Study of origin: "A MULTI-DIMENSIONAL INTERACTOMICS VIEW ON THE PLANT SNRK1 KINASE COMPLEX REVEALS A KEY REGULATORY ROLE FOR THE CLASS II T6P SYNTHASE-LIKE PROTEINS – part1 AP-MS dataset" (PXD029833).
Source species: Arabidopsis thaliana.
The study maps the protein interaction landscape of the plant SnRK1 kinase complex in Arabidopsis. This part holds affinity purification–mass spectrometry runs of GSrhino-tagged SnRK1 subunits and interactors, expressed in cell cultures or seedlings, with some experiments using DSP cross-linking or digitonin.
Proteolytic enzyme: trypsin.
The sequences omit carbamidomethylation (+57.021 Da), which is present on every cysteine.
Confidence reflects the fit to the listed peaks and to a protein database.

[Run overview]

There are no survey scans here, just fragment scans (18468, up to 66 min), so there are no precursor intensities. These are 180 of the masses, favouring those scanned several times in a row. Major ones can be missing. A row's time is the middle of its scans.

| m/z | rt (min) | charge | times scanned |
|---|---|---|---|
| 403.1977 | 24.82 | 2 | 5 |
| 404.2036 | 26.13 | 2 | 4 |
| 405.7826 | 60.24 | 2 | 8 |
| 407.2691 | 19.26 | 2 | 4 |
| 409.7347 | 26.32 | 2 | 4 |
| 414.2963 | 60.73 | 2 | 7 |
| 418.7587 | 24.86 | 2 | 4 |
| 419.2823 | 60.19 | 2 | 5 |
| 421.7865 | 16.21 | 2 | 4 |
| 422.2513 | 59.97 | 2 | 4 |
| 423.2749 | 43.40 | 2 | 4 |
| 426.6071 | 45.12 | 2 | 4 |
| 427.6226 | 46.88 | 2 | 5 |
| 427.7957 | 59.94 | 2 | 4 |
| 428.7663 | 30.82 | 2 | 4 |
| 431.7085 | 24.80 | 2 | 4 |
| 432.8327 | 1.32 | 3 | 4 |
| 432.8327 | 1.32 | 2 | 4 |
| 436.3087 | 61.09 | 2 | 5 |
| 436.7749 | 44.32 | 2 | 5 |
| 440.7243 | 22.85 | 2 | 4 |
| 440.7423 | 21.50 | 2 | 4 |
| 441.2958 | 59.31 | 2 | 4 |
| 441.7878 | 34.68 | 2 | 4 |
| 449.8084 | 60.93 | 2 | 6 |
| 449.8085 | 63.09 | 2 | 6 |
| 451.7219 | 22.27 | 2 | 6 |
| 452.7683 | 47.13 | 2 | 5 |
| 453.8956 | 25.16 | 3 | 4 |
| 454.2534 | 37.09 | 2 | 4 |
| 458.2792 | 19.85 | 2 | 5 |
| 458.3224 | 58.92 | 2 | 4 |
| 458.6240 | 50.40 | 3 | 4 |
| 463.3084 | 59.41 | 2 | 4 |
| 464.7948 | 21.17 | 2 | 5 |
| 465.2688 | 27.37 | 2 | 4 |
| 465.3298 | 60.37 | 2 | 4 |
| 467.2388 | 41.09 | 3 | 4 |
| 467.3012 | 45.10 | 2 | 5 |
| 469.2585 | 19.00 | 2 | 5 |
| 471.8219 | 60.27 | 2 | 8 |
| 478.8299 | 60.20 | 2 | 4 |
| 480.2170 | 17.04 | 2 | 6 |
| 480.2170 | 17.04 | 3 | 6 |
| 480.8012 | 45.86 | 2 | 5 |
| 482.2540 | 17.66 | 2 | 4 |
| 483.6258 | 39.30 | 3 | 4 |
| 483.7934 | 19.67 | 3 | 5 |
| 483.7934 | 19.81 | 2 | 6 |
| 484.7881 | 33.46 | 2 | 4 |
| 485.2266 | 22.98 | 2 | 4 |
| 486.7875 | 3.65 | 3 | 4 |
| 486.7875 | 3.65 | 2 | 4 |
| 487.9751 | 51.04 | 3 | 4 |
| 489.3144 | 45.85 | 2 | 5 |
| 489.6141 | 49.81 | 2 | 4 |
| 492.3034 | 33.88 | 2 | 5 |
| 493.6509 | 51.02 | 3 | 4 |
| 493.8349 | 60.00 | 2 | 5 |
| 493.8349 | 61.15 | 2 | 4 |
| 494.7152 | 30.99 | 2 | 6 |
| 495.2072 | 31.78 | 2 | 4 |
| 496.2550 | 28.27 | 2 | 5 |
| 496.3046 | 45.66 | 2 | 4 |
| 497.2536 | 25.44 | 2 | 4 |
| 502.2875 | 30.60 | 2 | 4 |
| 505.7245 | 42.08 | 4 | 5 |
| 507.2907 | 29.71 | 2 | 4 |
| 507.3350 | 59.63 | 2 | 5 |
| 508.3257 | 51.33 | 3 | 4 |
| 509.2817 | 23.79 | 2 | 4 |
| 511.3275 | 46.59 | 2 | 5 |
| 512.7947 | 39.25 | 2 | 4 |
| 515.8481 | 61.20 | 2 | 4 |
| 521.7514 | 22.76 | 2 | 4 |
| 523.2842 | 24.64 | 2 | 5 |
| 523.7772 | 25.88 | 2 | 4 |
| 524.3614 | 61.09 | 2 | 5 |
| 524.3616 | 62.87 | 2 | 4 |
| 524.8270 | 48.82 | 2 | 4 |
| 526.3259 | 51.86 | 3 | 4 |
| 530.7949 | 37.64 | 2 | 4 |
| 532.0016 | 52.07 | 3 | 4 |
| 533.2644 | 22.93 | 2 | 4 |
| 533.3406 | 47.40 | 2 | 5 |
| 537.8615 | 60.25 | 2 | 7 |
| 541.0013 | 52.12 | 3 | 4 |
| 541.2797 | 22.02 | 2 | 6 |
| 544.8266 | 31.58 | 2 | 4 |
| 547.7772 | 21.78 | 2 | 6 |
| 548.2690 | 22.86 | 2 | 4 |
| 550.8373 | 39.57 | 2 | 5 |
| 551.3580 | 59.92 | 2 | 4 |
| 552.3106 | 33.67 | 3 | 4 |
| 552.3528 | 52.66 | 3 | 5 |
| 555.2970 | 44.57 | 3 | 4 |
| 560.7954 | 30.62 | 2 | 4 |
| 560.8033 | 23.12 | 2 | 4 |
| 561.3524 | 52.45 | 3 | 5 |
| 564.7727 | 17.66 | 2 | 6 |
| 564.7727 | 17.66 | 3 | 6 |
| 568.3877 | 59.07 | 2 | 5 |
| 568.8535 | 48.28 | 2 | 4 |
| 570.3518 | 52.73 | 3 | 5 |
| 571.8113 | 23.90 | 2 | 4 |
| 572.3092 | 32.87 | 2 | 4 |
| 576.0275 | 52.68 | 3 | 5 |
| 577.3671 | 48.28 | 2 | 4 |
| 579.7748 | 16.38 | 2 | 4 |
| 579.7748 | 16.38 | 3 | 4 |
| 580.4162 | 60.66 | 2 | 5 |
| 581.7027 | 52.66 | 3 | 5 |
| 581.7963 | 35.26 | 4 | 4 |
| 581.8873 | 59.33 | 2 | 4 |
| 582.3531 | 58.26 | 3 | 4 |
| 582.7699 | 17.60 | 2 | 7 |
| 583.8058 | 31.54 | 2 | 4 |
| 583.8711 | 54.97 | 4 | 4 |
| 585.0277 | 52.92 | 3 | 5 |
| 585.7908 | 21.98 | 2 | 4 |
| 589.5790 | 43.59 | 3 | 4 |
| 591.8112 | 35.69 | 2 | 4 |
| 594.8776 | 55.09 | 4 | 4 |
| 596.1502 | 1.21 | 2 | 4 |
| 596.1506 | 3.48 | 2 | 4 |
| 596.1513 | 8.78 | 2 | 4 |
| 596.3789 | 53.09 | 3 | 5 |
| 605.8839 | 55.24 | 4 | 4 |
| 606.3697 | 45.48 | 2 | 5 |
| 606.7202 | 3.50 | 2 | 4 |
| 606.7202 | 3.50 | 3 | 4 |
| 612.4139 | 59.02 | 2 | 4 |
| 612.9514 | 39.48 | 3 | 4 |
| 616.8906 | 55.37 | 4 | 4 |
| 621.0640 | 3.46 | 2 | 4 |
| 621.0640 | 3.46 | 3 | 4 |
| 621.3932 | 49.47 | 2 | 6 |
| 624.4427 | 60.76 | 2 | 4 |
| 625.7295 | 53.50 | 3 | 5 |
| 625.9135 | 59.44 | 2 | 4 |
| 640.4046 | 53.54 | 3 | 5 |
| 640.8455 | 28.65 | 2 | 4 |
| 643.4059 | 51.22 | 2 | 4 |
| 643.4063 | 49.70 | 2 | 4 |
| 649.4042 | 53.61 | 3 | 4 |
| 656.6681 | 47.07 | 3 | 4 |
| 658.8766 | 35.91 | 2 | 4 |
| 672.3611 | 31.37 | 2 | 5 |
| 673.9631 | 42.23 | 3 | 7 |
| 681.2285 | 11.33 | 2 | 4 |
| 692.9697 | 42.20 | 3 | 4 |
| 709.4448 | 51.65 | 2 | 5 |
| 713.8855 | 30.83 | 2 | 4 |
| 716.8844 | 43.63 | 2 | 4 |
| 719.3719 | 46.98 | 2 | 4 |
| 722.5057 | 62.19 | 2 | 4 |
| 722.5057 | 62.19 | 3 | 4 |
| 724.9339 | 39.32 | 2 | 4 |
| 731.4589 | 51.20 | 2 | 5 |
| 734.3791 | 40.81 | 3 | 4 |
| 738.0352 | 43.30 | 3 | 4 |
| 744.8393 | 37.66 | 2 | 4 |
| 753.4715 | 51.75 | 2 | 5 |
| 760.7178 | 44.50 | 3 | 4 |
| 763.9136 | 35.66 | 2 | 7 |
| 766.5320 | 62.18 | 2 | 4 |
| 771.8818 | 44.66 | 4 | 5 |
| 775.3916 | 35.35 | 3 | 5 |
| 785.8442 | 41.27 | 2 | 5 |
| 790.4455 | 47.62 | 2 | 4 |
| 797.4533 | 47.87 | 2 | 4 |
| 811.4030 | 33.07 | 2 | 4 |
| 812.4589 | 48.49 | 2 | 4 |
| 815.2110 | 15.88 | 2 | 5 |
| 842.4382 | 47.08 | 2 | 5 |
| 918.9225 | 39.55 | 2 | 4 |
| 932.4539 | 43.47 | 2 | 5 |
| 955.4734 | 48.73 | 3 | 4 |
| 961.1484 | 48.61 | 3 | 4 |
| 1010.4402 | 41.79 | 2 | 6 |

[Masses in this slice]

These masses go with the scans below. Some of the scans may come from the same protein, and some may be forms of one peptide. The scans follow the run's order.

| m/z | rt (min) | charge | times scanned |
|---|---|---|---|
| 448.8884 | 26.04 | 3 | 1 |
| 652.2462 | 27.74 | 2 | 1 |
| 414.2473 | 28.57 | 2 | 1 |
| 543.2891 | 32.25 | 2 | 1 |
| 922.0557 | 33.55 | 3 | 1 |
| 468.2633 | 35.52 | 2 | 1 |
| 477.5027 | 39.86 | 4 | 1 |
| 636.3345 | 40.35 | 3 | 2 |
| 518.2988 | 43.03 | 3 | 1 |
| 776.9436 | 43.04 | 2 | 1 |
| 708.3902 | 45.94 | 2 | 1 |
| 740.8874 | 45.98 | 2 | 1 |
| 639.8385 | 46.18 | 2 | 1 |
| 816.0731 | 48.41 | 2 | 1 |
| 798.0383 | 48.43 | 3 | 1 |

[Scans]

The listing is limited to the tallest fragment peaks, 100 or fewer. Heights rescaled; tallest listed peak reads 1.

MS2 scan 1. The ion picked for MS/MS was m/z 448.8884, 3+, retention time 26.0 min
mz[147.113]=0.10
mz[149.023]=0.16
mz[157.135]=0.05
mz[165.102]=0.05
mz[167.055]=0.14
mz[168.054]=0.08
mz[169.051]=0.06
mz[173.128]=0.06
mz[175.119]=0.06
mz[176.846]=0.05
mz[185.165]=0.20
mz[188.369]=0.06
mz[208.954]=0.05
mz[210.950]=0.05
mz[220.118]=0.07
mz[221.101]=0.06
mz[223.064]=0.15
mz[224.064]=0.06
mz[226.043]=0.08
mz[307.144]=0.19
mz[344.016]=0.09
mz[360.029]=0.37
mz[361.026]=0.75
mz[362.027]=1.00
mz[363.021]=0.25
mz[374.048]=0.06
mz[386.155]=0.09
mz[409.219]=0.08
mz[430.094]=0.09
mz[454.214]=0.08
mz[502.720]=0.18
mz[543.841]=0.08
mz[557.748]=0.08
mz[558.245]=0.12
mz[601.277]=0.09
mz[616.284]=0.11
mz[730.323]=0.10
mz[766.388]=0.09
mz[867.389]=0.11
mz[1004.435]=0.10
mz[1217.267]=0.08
First choice: LVQHHEFFCK
Chance of being right: 99%
Labelled peaks: y(1) at 147.113; a(2) at 185.165; y(2) at 307.144; y(3) at 454.214; y(7)++ at 502.720; y(8)-H2O++ at 557.748; y(8)-NH3++ at 558.245; y(4) at 601.277; y(9)++ at 616.284; y(5) at 730.323; y(6) at 867.389; y(7) at 1004.435

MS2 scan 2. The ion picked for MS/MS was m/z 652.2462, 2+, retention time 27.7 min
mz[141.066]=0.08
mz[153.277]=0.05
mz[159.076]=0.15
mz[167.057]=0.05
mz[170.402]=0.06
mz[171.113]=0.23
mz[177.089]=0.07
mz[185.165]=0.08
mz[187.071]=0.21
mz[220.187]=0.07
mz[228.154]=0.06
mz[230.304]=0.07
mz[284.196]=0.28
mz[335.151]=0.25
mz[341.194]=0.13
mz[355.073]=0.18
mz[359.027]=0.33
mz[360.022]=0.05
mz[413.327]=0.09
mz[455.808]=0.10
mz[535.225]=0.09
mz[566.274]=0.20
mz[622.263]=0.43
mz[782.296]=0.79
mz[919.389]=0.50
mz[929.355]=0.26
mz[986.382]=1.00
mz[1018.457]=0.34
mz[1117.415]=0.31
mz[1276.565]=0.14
First choice: GEMGFCSAECR
Chance of being right: 99%
Labelled peaks: a(2) at 159.076; b(2) at 187.071; y(2) at 335.151; y(4) at 535.225; y(5) at 622.263; y(6) at 782.296; y(7) at 929.355; y(8) at 986.382; y(9) at 1117.415
Likely interfering peptide: VALVNYGEDHGK (2+, m/z 651.33): b(2) at 171.113; b(3) at 284.196; y(3) at 341.194; y(8) at 919.389; y(9) at 1018.457

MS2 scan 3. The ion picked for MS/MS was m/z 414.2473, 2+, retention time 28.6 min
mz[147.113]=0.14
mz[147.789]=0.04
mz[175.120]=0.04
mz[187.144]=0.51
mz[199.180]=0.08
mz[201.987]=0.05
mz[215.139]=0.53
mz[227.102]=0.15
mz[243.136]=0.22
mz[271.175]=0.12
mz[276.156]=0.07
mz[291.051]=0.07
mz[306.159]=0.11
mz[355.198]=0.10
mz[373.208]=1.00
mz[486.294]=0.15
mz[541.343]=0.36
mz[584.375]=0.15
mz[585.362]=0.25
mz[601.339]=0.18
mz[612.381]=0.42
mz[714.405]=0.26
First choice: LEVLPEK
Chance of being right: 99%
Labelled peaks: y(1) at 147.113; a(2) at 215.139; int. PE at 227.102; b(2) at 243.136; y(2) at 276.156; y(3)-H2O at 355.198; y(3) at 373.208; y(4) at 486.294; y(5) at 585.362; y(6) at 714.405

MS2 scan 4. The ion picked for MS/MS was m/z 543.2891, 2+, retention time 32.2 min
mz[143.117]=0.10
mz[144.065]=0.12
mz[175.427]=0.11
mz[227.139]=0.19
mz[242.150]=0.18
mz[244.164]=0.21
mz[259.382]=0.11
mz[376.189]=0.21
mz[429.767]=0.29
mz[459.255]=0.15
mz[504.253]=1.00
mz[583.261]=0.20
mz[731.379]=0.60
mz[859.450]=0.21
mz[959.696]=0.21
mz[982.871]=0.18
First choice: [Acetyl]-ALQNIGASNR
Chance of being right: 90%
Labelled peaks: b(2) at 227.139; int. LQ at 242.150; y(5) at 504.253; y(7) at 731.379

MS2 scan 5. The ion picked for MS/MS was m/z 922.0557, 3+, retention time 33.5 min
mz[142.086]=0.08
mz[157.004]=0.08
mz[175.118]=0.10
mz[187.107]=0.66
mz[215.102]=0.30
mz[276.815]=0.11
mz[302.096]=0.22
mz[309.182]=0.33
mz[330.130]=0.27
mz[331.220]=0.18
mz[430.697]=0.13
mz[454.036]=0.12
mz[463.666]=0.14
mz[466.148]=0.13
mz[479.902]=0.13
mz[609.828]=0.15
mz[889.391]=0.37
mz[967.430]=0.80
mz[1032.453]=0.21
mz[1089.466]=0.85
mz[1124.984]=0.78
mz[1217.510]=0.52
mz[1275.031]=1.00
First choice: DVDADADEGVNSPSSFPNSPDDSDRR
Chance of being right: 90%
Labelled peaks: y(1) at 175.118; a(2) at 187.107; b(2) at 215.102; int. DAD at 302.096; b(3) at 330.130; y(2) at 331.220; y(7)++ at 430.697; y(16)++ at 889.391; y(18)++ at 967.430; y(20)++ at 1089.466; y(21)++ at 1124.984

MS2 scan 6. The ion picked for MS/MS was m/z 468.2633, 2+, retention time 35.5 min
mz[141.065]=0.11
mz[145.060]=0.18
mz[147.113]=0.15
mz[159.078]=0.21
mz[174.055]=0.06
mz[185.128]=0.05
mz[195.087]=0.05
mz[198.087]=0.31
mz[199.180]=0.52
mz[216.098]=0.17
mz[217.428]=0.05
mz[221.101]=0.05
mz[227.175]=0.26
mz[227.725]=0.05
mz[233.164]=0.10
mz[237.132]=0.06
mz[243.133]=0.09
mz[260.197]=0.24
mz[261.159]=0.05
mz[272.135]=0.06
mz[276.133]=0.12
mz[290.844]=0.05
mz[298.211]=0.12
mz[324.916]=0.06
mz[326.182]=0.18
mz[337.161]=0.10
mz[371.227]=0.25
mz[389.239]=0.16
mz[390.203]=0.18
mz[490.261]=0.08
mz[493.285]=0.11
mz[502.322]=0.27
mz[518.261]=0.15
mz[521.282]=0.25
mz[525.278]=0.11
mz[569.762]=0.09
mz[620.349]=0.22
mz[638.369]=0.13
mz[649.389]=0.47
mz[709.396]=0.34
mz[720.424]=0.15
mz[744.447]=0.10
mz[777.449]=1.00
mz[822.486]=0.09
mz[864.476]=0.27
First choice: ASGAFIELK
Chance of being right: 99%
Labelled peaks: b(2)-H2O at 141.065; int. SG at 145.060; y(1) at 147.113; b(2) at 159.078; b(3)-H2O at 198.087; b(3) at 216.098; int. FI-CO at 233.164; int. IE at 243.133; y(2) at 260.197; int. FI at 261.159; int. GAF at 276.133; y(3)-H2O at 371.227; y(3) at 389.239; int. FIE at 390.203; y(4) at 502.322; y(5) at 649.389; y(6) at 720.424; y(7) at 777.449; y(8) at 864.476

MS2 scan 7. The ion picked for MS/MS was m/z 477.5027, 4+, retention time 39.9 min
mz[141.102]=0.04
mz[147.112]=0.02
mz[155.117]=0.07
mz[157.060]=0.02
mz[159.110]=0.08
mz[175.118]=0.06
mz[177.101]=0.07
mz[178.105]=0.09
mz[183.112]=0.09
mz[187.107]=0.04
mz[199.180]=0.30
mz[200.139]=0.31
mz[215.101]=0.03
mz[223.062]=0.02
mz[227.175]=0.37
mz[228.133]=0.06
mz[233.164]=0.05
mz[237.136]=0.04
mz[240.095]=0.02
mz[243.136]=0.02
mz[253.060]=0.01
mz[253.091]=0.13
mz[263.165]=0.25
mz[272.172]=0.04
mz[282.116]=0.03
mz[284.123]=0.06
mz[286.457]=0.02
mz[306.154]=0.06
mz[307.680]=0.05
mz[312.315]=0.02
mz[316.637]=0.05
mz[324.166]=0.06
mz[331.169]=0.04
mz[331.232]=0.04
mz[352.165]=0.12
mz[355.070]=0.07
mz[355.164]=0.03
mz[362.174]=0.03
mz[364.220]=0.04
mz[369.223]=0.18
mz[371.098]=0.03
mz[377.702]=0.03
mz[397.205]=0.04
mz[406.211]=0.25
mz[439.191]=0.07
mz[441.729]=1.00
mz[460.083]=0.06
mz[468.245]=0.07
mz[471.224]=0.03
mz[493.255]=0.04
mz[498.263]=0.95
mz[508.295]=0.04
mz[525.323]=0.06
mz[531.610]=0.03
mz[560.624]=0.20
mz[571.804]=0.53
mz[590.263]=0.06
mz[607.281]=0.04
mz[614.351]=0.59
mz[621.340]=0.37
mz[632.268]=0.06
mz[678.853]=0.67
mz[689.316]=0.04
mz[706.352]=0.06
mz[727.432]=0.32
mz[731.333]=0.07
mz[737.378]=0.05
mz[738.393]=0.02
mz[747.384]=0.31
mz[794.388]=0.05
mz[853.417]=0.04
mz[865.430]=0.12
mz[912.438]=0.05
First choice: NLSVHDVFLAGNDRPPR
Chance of being right: 99%
Labelled peaks: y(1) at 175.118; int. SV at 187.107; a(2) at 200.139; int. DV at 215.101; b(2) at 228.133; int. VH at 237.136; int. HD at 253.091; y(4)++ at 263.165; y(2) at 272.172; int. SVH-H2O at 306.154; int. SVH at 324.166; y(3) at 369.223; y(6)++ at 377.702; b(4)-NH3 at 397.205; y(7)++ at 406.211; int. SVHD at 439.191; y(8)++ at 441.729; y(4)-NH3 at 508.295; y(4) at 525.323; y(14)+++ at 531.610; y(15)+++ at 560.624; y(10)++ at 571.804; y(11)++ at 621.340; y(12)++ at 678.853; y(13)++ at 747.384; y(7)-NH3 at 794.388; y(8)-NH3 at 865.430

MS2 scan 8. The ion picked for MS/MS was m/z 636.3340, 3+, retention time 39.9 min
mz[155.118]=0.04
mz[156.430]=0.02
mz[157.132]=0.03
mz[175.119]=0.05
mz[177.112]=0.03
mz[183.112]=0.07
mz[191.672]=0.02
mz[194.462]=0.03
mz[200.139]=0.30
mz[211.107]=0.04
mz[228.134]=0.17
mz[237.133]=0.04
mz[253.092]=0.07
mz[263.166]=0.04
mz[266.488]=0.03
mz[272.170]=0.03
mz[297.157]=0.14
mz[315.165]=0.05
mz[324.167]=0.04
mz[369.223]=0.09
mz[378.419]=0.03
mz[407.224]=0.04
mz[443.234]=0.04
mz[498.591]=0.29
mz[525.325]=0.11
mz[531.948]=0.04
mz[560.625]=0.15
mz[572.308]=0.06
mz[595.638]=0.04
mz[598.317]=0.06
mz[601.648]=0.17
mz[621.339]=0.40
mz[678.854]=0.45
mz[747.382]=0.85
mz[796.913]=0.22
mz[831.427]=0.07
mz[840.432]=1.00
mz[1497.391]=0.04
Same neutral mass as scan 7, in a different charge state and at about the same time. Recurring here: that scan's y(2), y(3), y(4), y(4)++, y(11)++, y(12)++, y(13)++ and y(15)+++.
First choice: NLSVHDVFLAGNDRPPR
Chance of being right: 99%
Labelled peaks: y(1) at 175.119; a(2) at 200.139; b(2)-NH3 at 211.107; b(2) at 228.134; int. VH at 237.133; int. HD at 253.092; y(4)++ at 263.166; y(2) at 272.170; b(3)-H2O at 297.157; b(3) at 315.165; int. SVH at 324.167; y(3) at 369.223; y(4) at 525.325; y(15)+++ at 560.625; y(16)+++ at 598.317; y(11)++ at 621.339; y(12)++ at 678.854; y(13)++ at 747.382; y(14)++ at 796.913; y(15)-H2O++ at 831.427; y(15)++ at 840.432

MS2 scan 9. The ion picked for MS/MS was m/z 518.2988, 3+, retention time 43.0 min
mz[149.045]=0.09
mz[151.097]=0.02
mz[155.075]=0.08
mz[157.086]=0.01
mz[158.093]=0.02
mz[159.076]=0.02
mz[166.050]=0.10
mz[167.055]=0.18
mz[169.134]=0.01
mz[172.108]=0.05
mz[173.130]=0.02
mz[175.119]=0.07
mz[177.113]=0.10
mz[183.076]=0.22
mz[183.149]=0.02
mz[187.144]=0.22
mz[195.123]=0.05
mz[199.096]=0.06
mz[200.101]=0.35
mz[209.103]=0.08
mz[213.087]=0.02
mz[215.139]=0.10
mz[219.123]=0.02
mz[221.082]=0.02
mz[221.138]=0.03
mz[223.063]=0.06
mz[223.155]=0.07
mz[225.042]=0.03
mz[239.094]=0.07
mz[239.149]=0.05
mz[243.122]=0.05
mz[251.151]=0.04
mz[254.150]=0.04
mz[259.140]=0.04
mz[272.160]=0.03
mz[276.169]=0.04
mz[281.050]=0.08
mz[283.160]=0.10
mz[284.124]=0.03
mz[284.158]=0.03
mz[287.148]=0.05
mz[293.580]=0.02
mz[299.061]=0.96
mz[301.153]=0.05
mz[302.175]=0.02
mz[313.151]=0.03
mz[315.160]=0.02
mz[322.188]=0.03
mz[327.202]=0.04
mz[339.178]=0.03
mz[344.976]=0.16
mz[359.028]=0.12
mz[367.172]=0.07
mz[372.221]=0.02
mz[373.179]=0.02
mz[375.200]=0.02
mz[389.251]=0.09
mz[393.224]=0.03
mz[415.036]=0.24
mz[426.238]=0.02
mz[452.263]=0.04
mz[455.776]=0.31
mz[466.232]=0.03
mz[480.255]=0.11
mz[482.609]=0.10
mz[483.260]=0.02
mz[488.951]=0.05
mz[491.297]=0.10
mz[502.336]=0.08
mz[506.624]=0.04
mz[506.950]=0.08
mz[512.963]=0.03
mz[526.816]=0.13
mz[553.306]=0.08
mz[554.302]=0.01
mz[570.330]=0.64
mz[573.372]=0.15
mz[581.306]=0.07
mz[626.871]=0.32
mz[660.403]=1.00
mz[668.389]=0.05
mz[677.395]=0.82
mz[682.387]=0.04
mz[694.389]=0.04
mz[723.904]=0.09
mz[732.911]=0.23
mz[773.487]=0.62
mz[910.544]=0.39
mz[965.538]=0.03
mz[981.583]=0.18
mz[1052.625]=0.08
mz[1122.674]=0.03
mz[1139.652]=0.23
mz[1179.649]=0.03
First choice: AQTLSAAHISALLTR
Chance of being right: 99%
Labelled peaks: y(1)-NH3 at 158.093; int. SA at 159.076; a(2) at 172.108; y(1) at 175.119; b(2)-NH3 at 183.076; int. TL-CO at 187.144; b(2) at 200.101; int. AH at 209.103; int. TL at 215.139; int. HI-CO at 223.155; int. HI at 251.151; int. LSA-H2O at 254.150; y(2)-NH3 at 259.140; int. LSA at 272.160; y(2) at 276.169; b(3)-NH3 at 284.124; b(3) at 301.153; y(6)-NH3++ at 322.188; int. SAAH at 367.172; y(3)-NH3 at 372.221; y(3) at 389.251; int. AAHI at 393.224; y(8)++ at 455.776; b(5)-H2O at 483.260; y(9)++ at 491.297; y(4) at 502.336; y(10)++ at 526.816; y(11)++ at 570.330; y(5) at 573.372; y(12)++ at 626.871; y(6) at 660.403; y(13)-H2O++ at 668.389; y(13)++ at 677.395; y(14)-NH3++ at 732.911; y(7) at 773.487; y(8) at 910.544; y(9) at 981.583; y(10) at 1052.625; y(11) at 1139.652

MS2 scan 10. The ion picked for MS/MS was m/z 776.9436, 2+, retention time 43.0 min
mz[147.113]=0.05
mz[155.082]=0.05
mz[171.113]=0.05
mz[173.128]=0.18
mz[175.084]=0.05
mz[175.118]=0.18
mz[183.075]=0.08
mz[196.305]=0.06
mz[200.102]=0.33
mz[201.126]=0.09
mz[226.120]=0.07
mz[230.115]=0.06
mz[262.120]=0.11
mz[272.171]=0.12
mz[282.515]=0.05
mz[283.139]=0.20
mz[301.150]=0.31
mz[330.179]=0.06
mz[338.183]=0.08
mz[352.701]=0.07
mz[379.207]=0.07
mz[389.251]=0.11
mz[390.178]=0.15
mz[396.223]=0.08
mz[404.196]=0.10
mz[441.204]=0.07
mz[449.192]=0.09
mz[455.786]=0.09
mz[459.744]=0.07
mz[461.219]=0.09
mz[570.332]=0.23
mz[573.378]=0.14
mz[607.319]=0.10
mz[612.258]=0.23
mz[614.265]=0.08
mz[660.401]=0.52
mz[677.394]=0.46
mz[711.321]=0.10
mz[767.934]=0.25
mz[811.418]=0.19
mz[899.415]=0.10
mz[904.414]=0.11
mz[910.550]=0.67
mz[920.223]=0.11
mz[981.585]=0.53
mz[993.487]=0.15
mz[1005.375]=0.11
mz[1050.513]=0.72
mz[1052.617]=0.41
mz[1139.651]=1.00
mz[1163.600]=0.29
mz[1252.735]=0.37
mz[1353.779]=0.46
The same neutral mass as scan 9, in a different charge state and at about the same time. Shared peaks include scan 9's y(5), y(6), y(8), y(9), y(10), y(11), y(11)++ and y(13)++.
First choice: AQTLSAAHISALLTR
Chance of being right: 99%
Labelled peaks: y(1) at 175.118; b(2)-NH3 at 183.075; b(2) at 200.102; int. QT at 230.115; b(3)-H2O at 283.139; b(3) at 301.150; int. HIS at 338.183; y(3) at 389.251; b(4)-H2O at 396.223; y(11)++ at 570.332; y(5) at 573.378; y(6) at 660.401; y(13)++ at 677.394; p-H2O++ at 767.934; y(8) at 910.550; y(9) at 981.585; y(10) at 1052.617; y(11) at 1139.651; y(12) at 1252.735; y(13) at 1353.779

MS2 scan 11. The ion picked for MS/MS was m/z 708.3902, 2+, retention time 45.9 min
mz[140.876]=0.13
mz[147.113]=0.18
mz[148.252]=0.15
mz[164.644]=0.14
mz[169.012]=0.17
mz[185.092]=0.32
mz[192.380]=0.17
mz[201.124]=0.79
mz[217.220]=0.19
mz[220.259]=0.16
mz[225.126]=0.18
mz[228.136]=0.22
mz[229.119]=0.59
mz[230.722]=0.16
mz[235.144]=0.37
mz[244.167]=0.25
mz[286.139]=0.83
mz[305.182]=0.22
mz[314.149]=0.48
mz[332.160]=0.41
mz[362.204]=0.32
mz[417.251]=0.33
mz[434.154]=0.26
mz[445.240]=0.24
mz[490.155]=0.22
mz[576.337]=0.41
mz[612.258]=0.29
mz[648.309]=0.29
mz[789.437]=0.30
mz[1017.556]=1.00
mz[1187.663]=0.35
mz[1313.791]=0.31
First choice: DLGIDINVITGTGK
Chance of being right: 99%
Labelled peaks: y(1) at 147.113; a(2) at 201.124; int. IN at 228.136; b(2) at 229.119; b(3) at 286.139; y(3) at 305.182; y(4) at 362.204; y(5)-H2O at 445.240; y(6) at 576.337; y(10) at 1017.556; y(12) at 1187.663

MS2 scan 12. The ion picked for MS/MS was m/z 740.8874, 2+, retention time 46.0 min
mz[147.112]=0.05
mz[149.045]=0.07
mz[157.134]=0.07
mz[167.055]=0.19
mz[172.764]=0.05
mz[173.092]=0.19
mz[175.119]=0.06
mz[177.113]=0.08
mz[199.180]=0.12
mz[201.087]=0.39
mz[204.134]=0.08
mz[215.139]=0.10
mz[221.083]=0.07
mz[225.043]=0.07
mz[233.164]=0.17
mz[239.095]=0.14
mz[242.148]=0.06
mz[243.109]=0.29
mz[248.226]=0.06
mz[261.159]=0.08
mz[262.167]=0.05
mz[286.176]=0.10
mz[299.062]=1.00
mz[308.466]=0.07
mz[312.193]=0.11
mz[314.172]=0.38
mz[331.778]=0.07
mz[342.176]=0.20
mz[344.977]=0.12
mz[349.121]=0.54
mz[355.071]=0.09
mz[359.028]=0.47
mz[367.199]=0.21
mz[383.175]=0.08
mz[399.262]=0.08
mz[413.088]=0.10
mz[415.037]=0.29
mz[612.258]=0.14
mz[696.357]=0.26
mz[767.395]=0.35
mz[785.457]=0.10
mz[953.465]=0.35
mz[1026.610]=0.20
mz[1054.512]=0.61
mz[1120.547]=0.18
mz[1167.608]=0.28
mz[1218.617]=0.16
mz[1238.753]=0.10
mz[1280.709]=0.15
First choice: AEIITWASLEYGK
Chance of being right: 99%
Labelled peaks: y(1) at 147.112; a(2) at 173.092; b(2) at 201.087; y(2) at 204.134; a(3) at 286.176; b(3) at 314.172; y(3) at 367.199; y(6) at 696.357; y(7) at 767.395; y(8) at 953.465; y(9) at 1054.512; y(10) at 1167.608; y(11) at 1280.709

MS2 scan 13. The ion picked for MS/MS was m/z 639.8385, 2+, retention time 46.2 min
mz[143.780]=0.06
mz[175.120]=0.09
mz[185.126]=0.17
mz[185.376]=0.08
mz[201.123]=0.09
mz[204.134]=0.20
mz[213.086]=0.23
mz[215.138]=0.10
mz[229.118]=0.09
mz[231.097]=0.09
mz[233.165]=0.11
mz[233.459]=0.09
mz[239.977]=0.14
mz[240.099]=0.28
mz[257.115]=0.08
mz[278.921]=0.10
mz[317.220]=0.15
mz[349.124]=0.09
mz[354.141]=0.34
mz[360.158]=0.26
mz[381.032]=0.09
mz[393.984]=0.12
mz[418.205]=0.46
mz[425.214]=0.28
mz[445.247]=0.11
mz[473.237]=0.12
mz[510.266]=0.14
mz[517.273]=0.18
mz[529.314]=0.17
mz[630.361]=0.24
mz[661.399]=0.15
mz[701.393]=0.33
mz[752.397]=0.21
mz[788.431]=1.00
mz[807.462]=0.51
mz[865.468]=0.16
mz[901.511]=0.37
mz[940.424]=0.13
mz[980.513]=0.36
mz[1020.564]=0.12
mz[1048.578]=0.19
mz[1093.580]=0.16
First choice: ETFLSAIVGEGR
Chance of being right: 99%
Labelled peaks: y(1) at 175.120; int. LS at 201.123; b(2)-H2O at 213.086; b(2) at 231.097; b(3)-H2O at 360.158; y(4) at 418.205; b(4)-H2O at 473.237; y(5) at 517.273; y(6) at 630.361; y(7) at 701.393; y(8) at 788.431; y(9) at 901.511; y(10) at 1048.578

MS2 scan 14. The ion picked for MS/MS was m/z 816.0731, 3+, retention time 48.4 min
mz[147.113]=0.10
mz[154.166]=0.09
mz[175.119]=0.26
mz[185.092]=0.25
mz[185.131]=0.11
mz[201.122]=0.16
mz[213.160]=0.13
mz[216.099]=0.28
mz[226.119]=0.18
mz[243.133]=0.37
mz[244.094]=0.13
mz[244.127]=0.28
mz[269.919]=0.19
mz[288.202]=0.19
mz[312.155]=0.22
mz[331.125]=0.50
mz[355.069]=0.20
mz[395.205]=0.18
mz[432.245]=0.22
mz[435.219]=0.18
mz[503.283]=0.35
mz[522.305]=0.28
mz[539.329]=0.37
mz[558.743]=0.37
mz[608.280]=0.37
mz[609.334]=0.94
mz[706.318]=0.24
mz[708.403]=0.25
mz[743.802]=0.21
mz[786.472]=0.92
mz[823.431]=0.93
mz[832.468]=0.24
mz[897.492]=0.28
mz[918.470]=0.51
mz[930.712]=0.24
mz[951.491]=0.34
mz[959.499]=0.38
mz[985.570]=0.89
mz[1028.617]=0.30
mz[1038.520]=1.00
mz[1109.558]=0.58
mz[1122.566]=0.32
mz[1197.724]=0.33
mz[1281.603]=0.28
First choice: AATLLSGFVSSEN[Deamidated]GASQDVSAYLR via the M+2 peak
Chance of being right: 90%
Labelled peaks: y(1) at 175.119; int. GAS at 216.099; b(3)-H2O at 226.119; int. N[Deamidated]GA at 244.094; b(3) at 244.127; y(2) at 288.202; int. SQD at 331.125; y(4) at 522.305; y(5) at 609.334; y(6) at 708.403; y(7) at 823.431; y(8) at 951.491; y(9) at 1038.520; y(10) at 1109.558; y(12) at 1281.603

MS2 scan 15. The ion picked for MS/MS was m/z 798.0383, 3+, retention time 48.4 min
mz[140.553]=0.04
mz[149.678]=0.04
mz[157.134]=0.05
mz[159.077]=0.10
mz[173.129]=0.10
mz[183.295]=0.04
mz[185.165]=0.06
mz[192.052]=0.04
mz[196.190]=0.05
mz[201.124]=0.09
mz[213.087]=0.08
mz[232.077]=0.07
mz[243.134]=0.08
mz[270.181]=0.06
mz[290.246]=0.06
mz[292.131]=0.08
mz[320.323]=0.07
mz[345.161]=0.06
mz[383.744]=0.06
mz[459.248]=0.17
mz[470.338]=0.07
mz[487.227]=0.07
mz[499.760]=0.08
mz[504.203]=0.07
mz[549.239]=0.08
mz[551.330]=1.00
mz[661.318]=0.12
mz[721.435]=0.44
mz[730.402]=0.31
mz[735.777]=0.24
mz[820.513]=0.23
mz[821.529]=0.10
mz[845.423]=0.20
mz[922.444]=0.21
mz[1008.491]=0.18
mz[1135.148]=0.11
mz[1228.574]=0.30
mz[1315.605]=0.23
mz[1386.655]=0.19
First choice: SAENFLALCASGYYDGTIFHR
Chance of being right: 90%
Labelled peaks: b(2) at 159.077; int. ALC at 345.161; y(3) at 459.248; b(5) at 549.239; y(6) at 730.402; y(7) at 845.423; y(16)++ at 922.444; y(8) at 1008.491; y(10) at 1228.574; y(11) at 1315.605; y(12) at 1386.655

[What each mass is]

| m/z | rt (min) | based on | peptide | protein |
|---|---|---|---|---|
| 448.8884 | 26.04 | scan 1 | LVQHHEFFCK | MED19A |
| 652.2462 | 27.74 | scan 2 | GEMGFCSAECR | FLZ13 |
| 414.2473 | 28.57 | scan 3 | LEVLPEK | CPN10-1 |
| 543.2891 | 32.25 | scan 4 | [Acetyl]-ALQNIGASNR | At1g36730 (or a close relative) |
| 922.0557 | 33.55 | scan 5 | DVDADADEGVNSPSSFPNSPDDSDRR | O3L3 |
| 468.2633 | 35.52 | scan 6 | ASGAFIELK | Uncharacterized protein (A0MDK9) |
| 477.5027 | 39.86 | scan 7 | NLSVHDVFLAGNDRPPR | O3L3 |
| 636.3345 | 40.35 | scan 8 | NLSVHDVFLAGNDRPPR | O3L3 |
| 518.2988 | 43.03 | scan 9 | AQTLSAAHISALLTR | O3L3 |
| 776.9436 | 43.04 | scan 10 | AQTLSAAHISALLTR | O3L3 |
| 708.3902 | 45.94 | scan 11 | DLGIDINVITGTGK | BCE2 |
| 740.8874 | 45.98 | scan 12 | AEIITWASLEYGK | SGT1B |
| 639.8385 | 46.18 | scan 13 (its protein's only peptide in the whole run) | ETFLSAIVGEGR | VPS25 (rests on one peptide) |
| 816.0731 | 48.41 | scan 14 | AATLLSGFVSSEN[Deamidated]GASQDVSAYLR via the M+2 peak | Uncharacterized protein (A0MDK9) |
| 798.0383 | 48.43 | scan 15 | SAENFLALCASGYYDGTIFHR | CYP18-1 |

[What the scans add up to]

- Scans 5, 7, 8, 9 and 10: 3 peptides of Protein OXIDATIVE STRESS 3 LIKE 3 (O3L3, Q29PZ2). These scans cover residues 24-49, 115-131 and 141-155 of its 156 residues.
- Scans 6 and 14: 2 peptides of Uncharacterized protein (A0MDK9). These scans cover residues 19-42 and 44-52 of its 97 residues.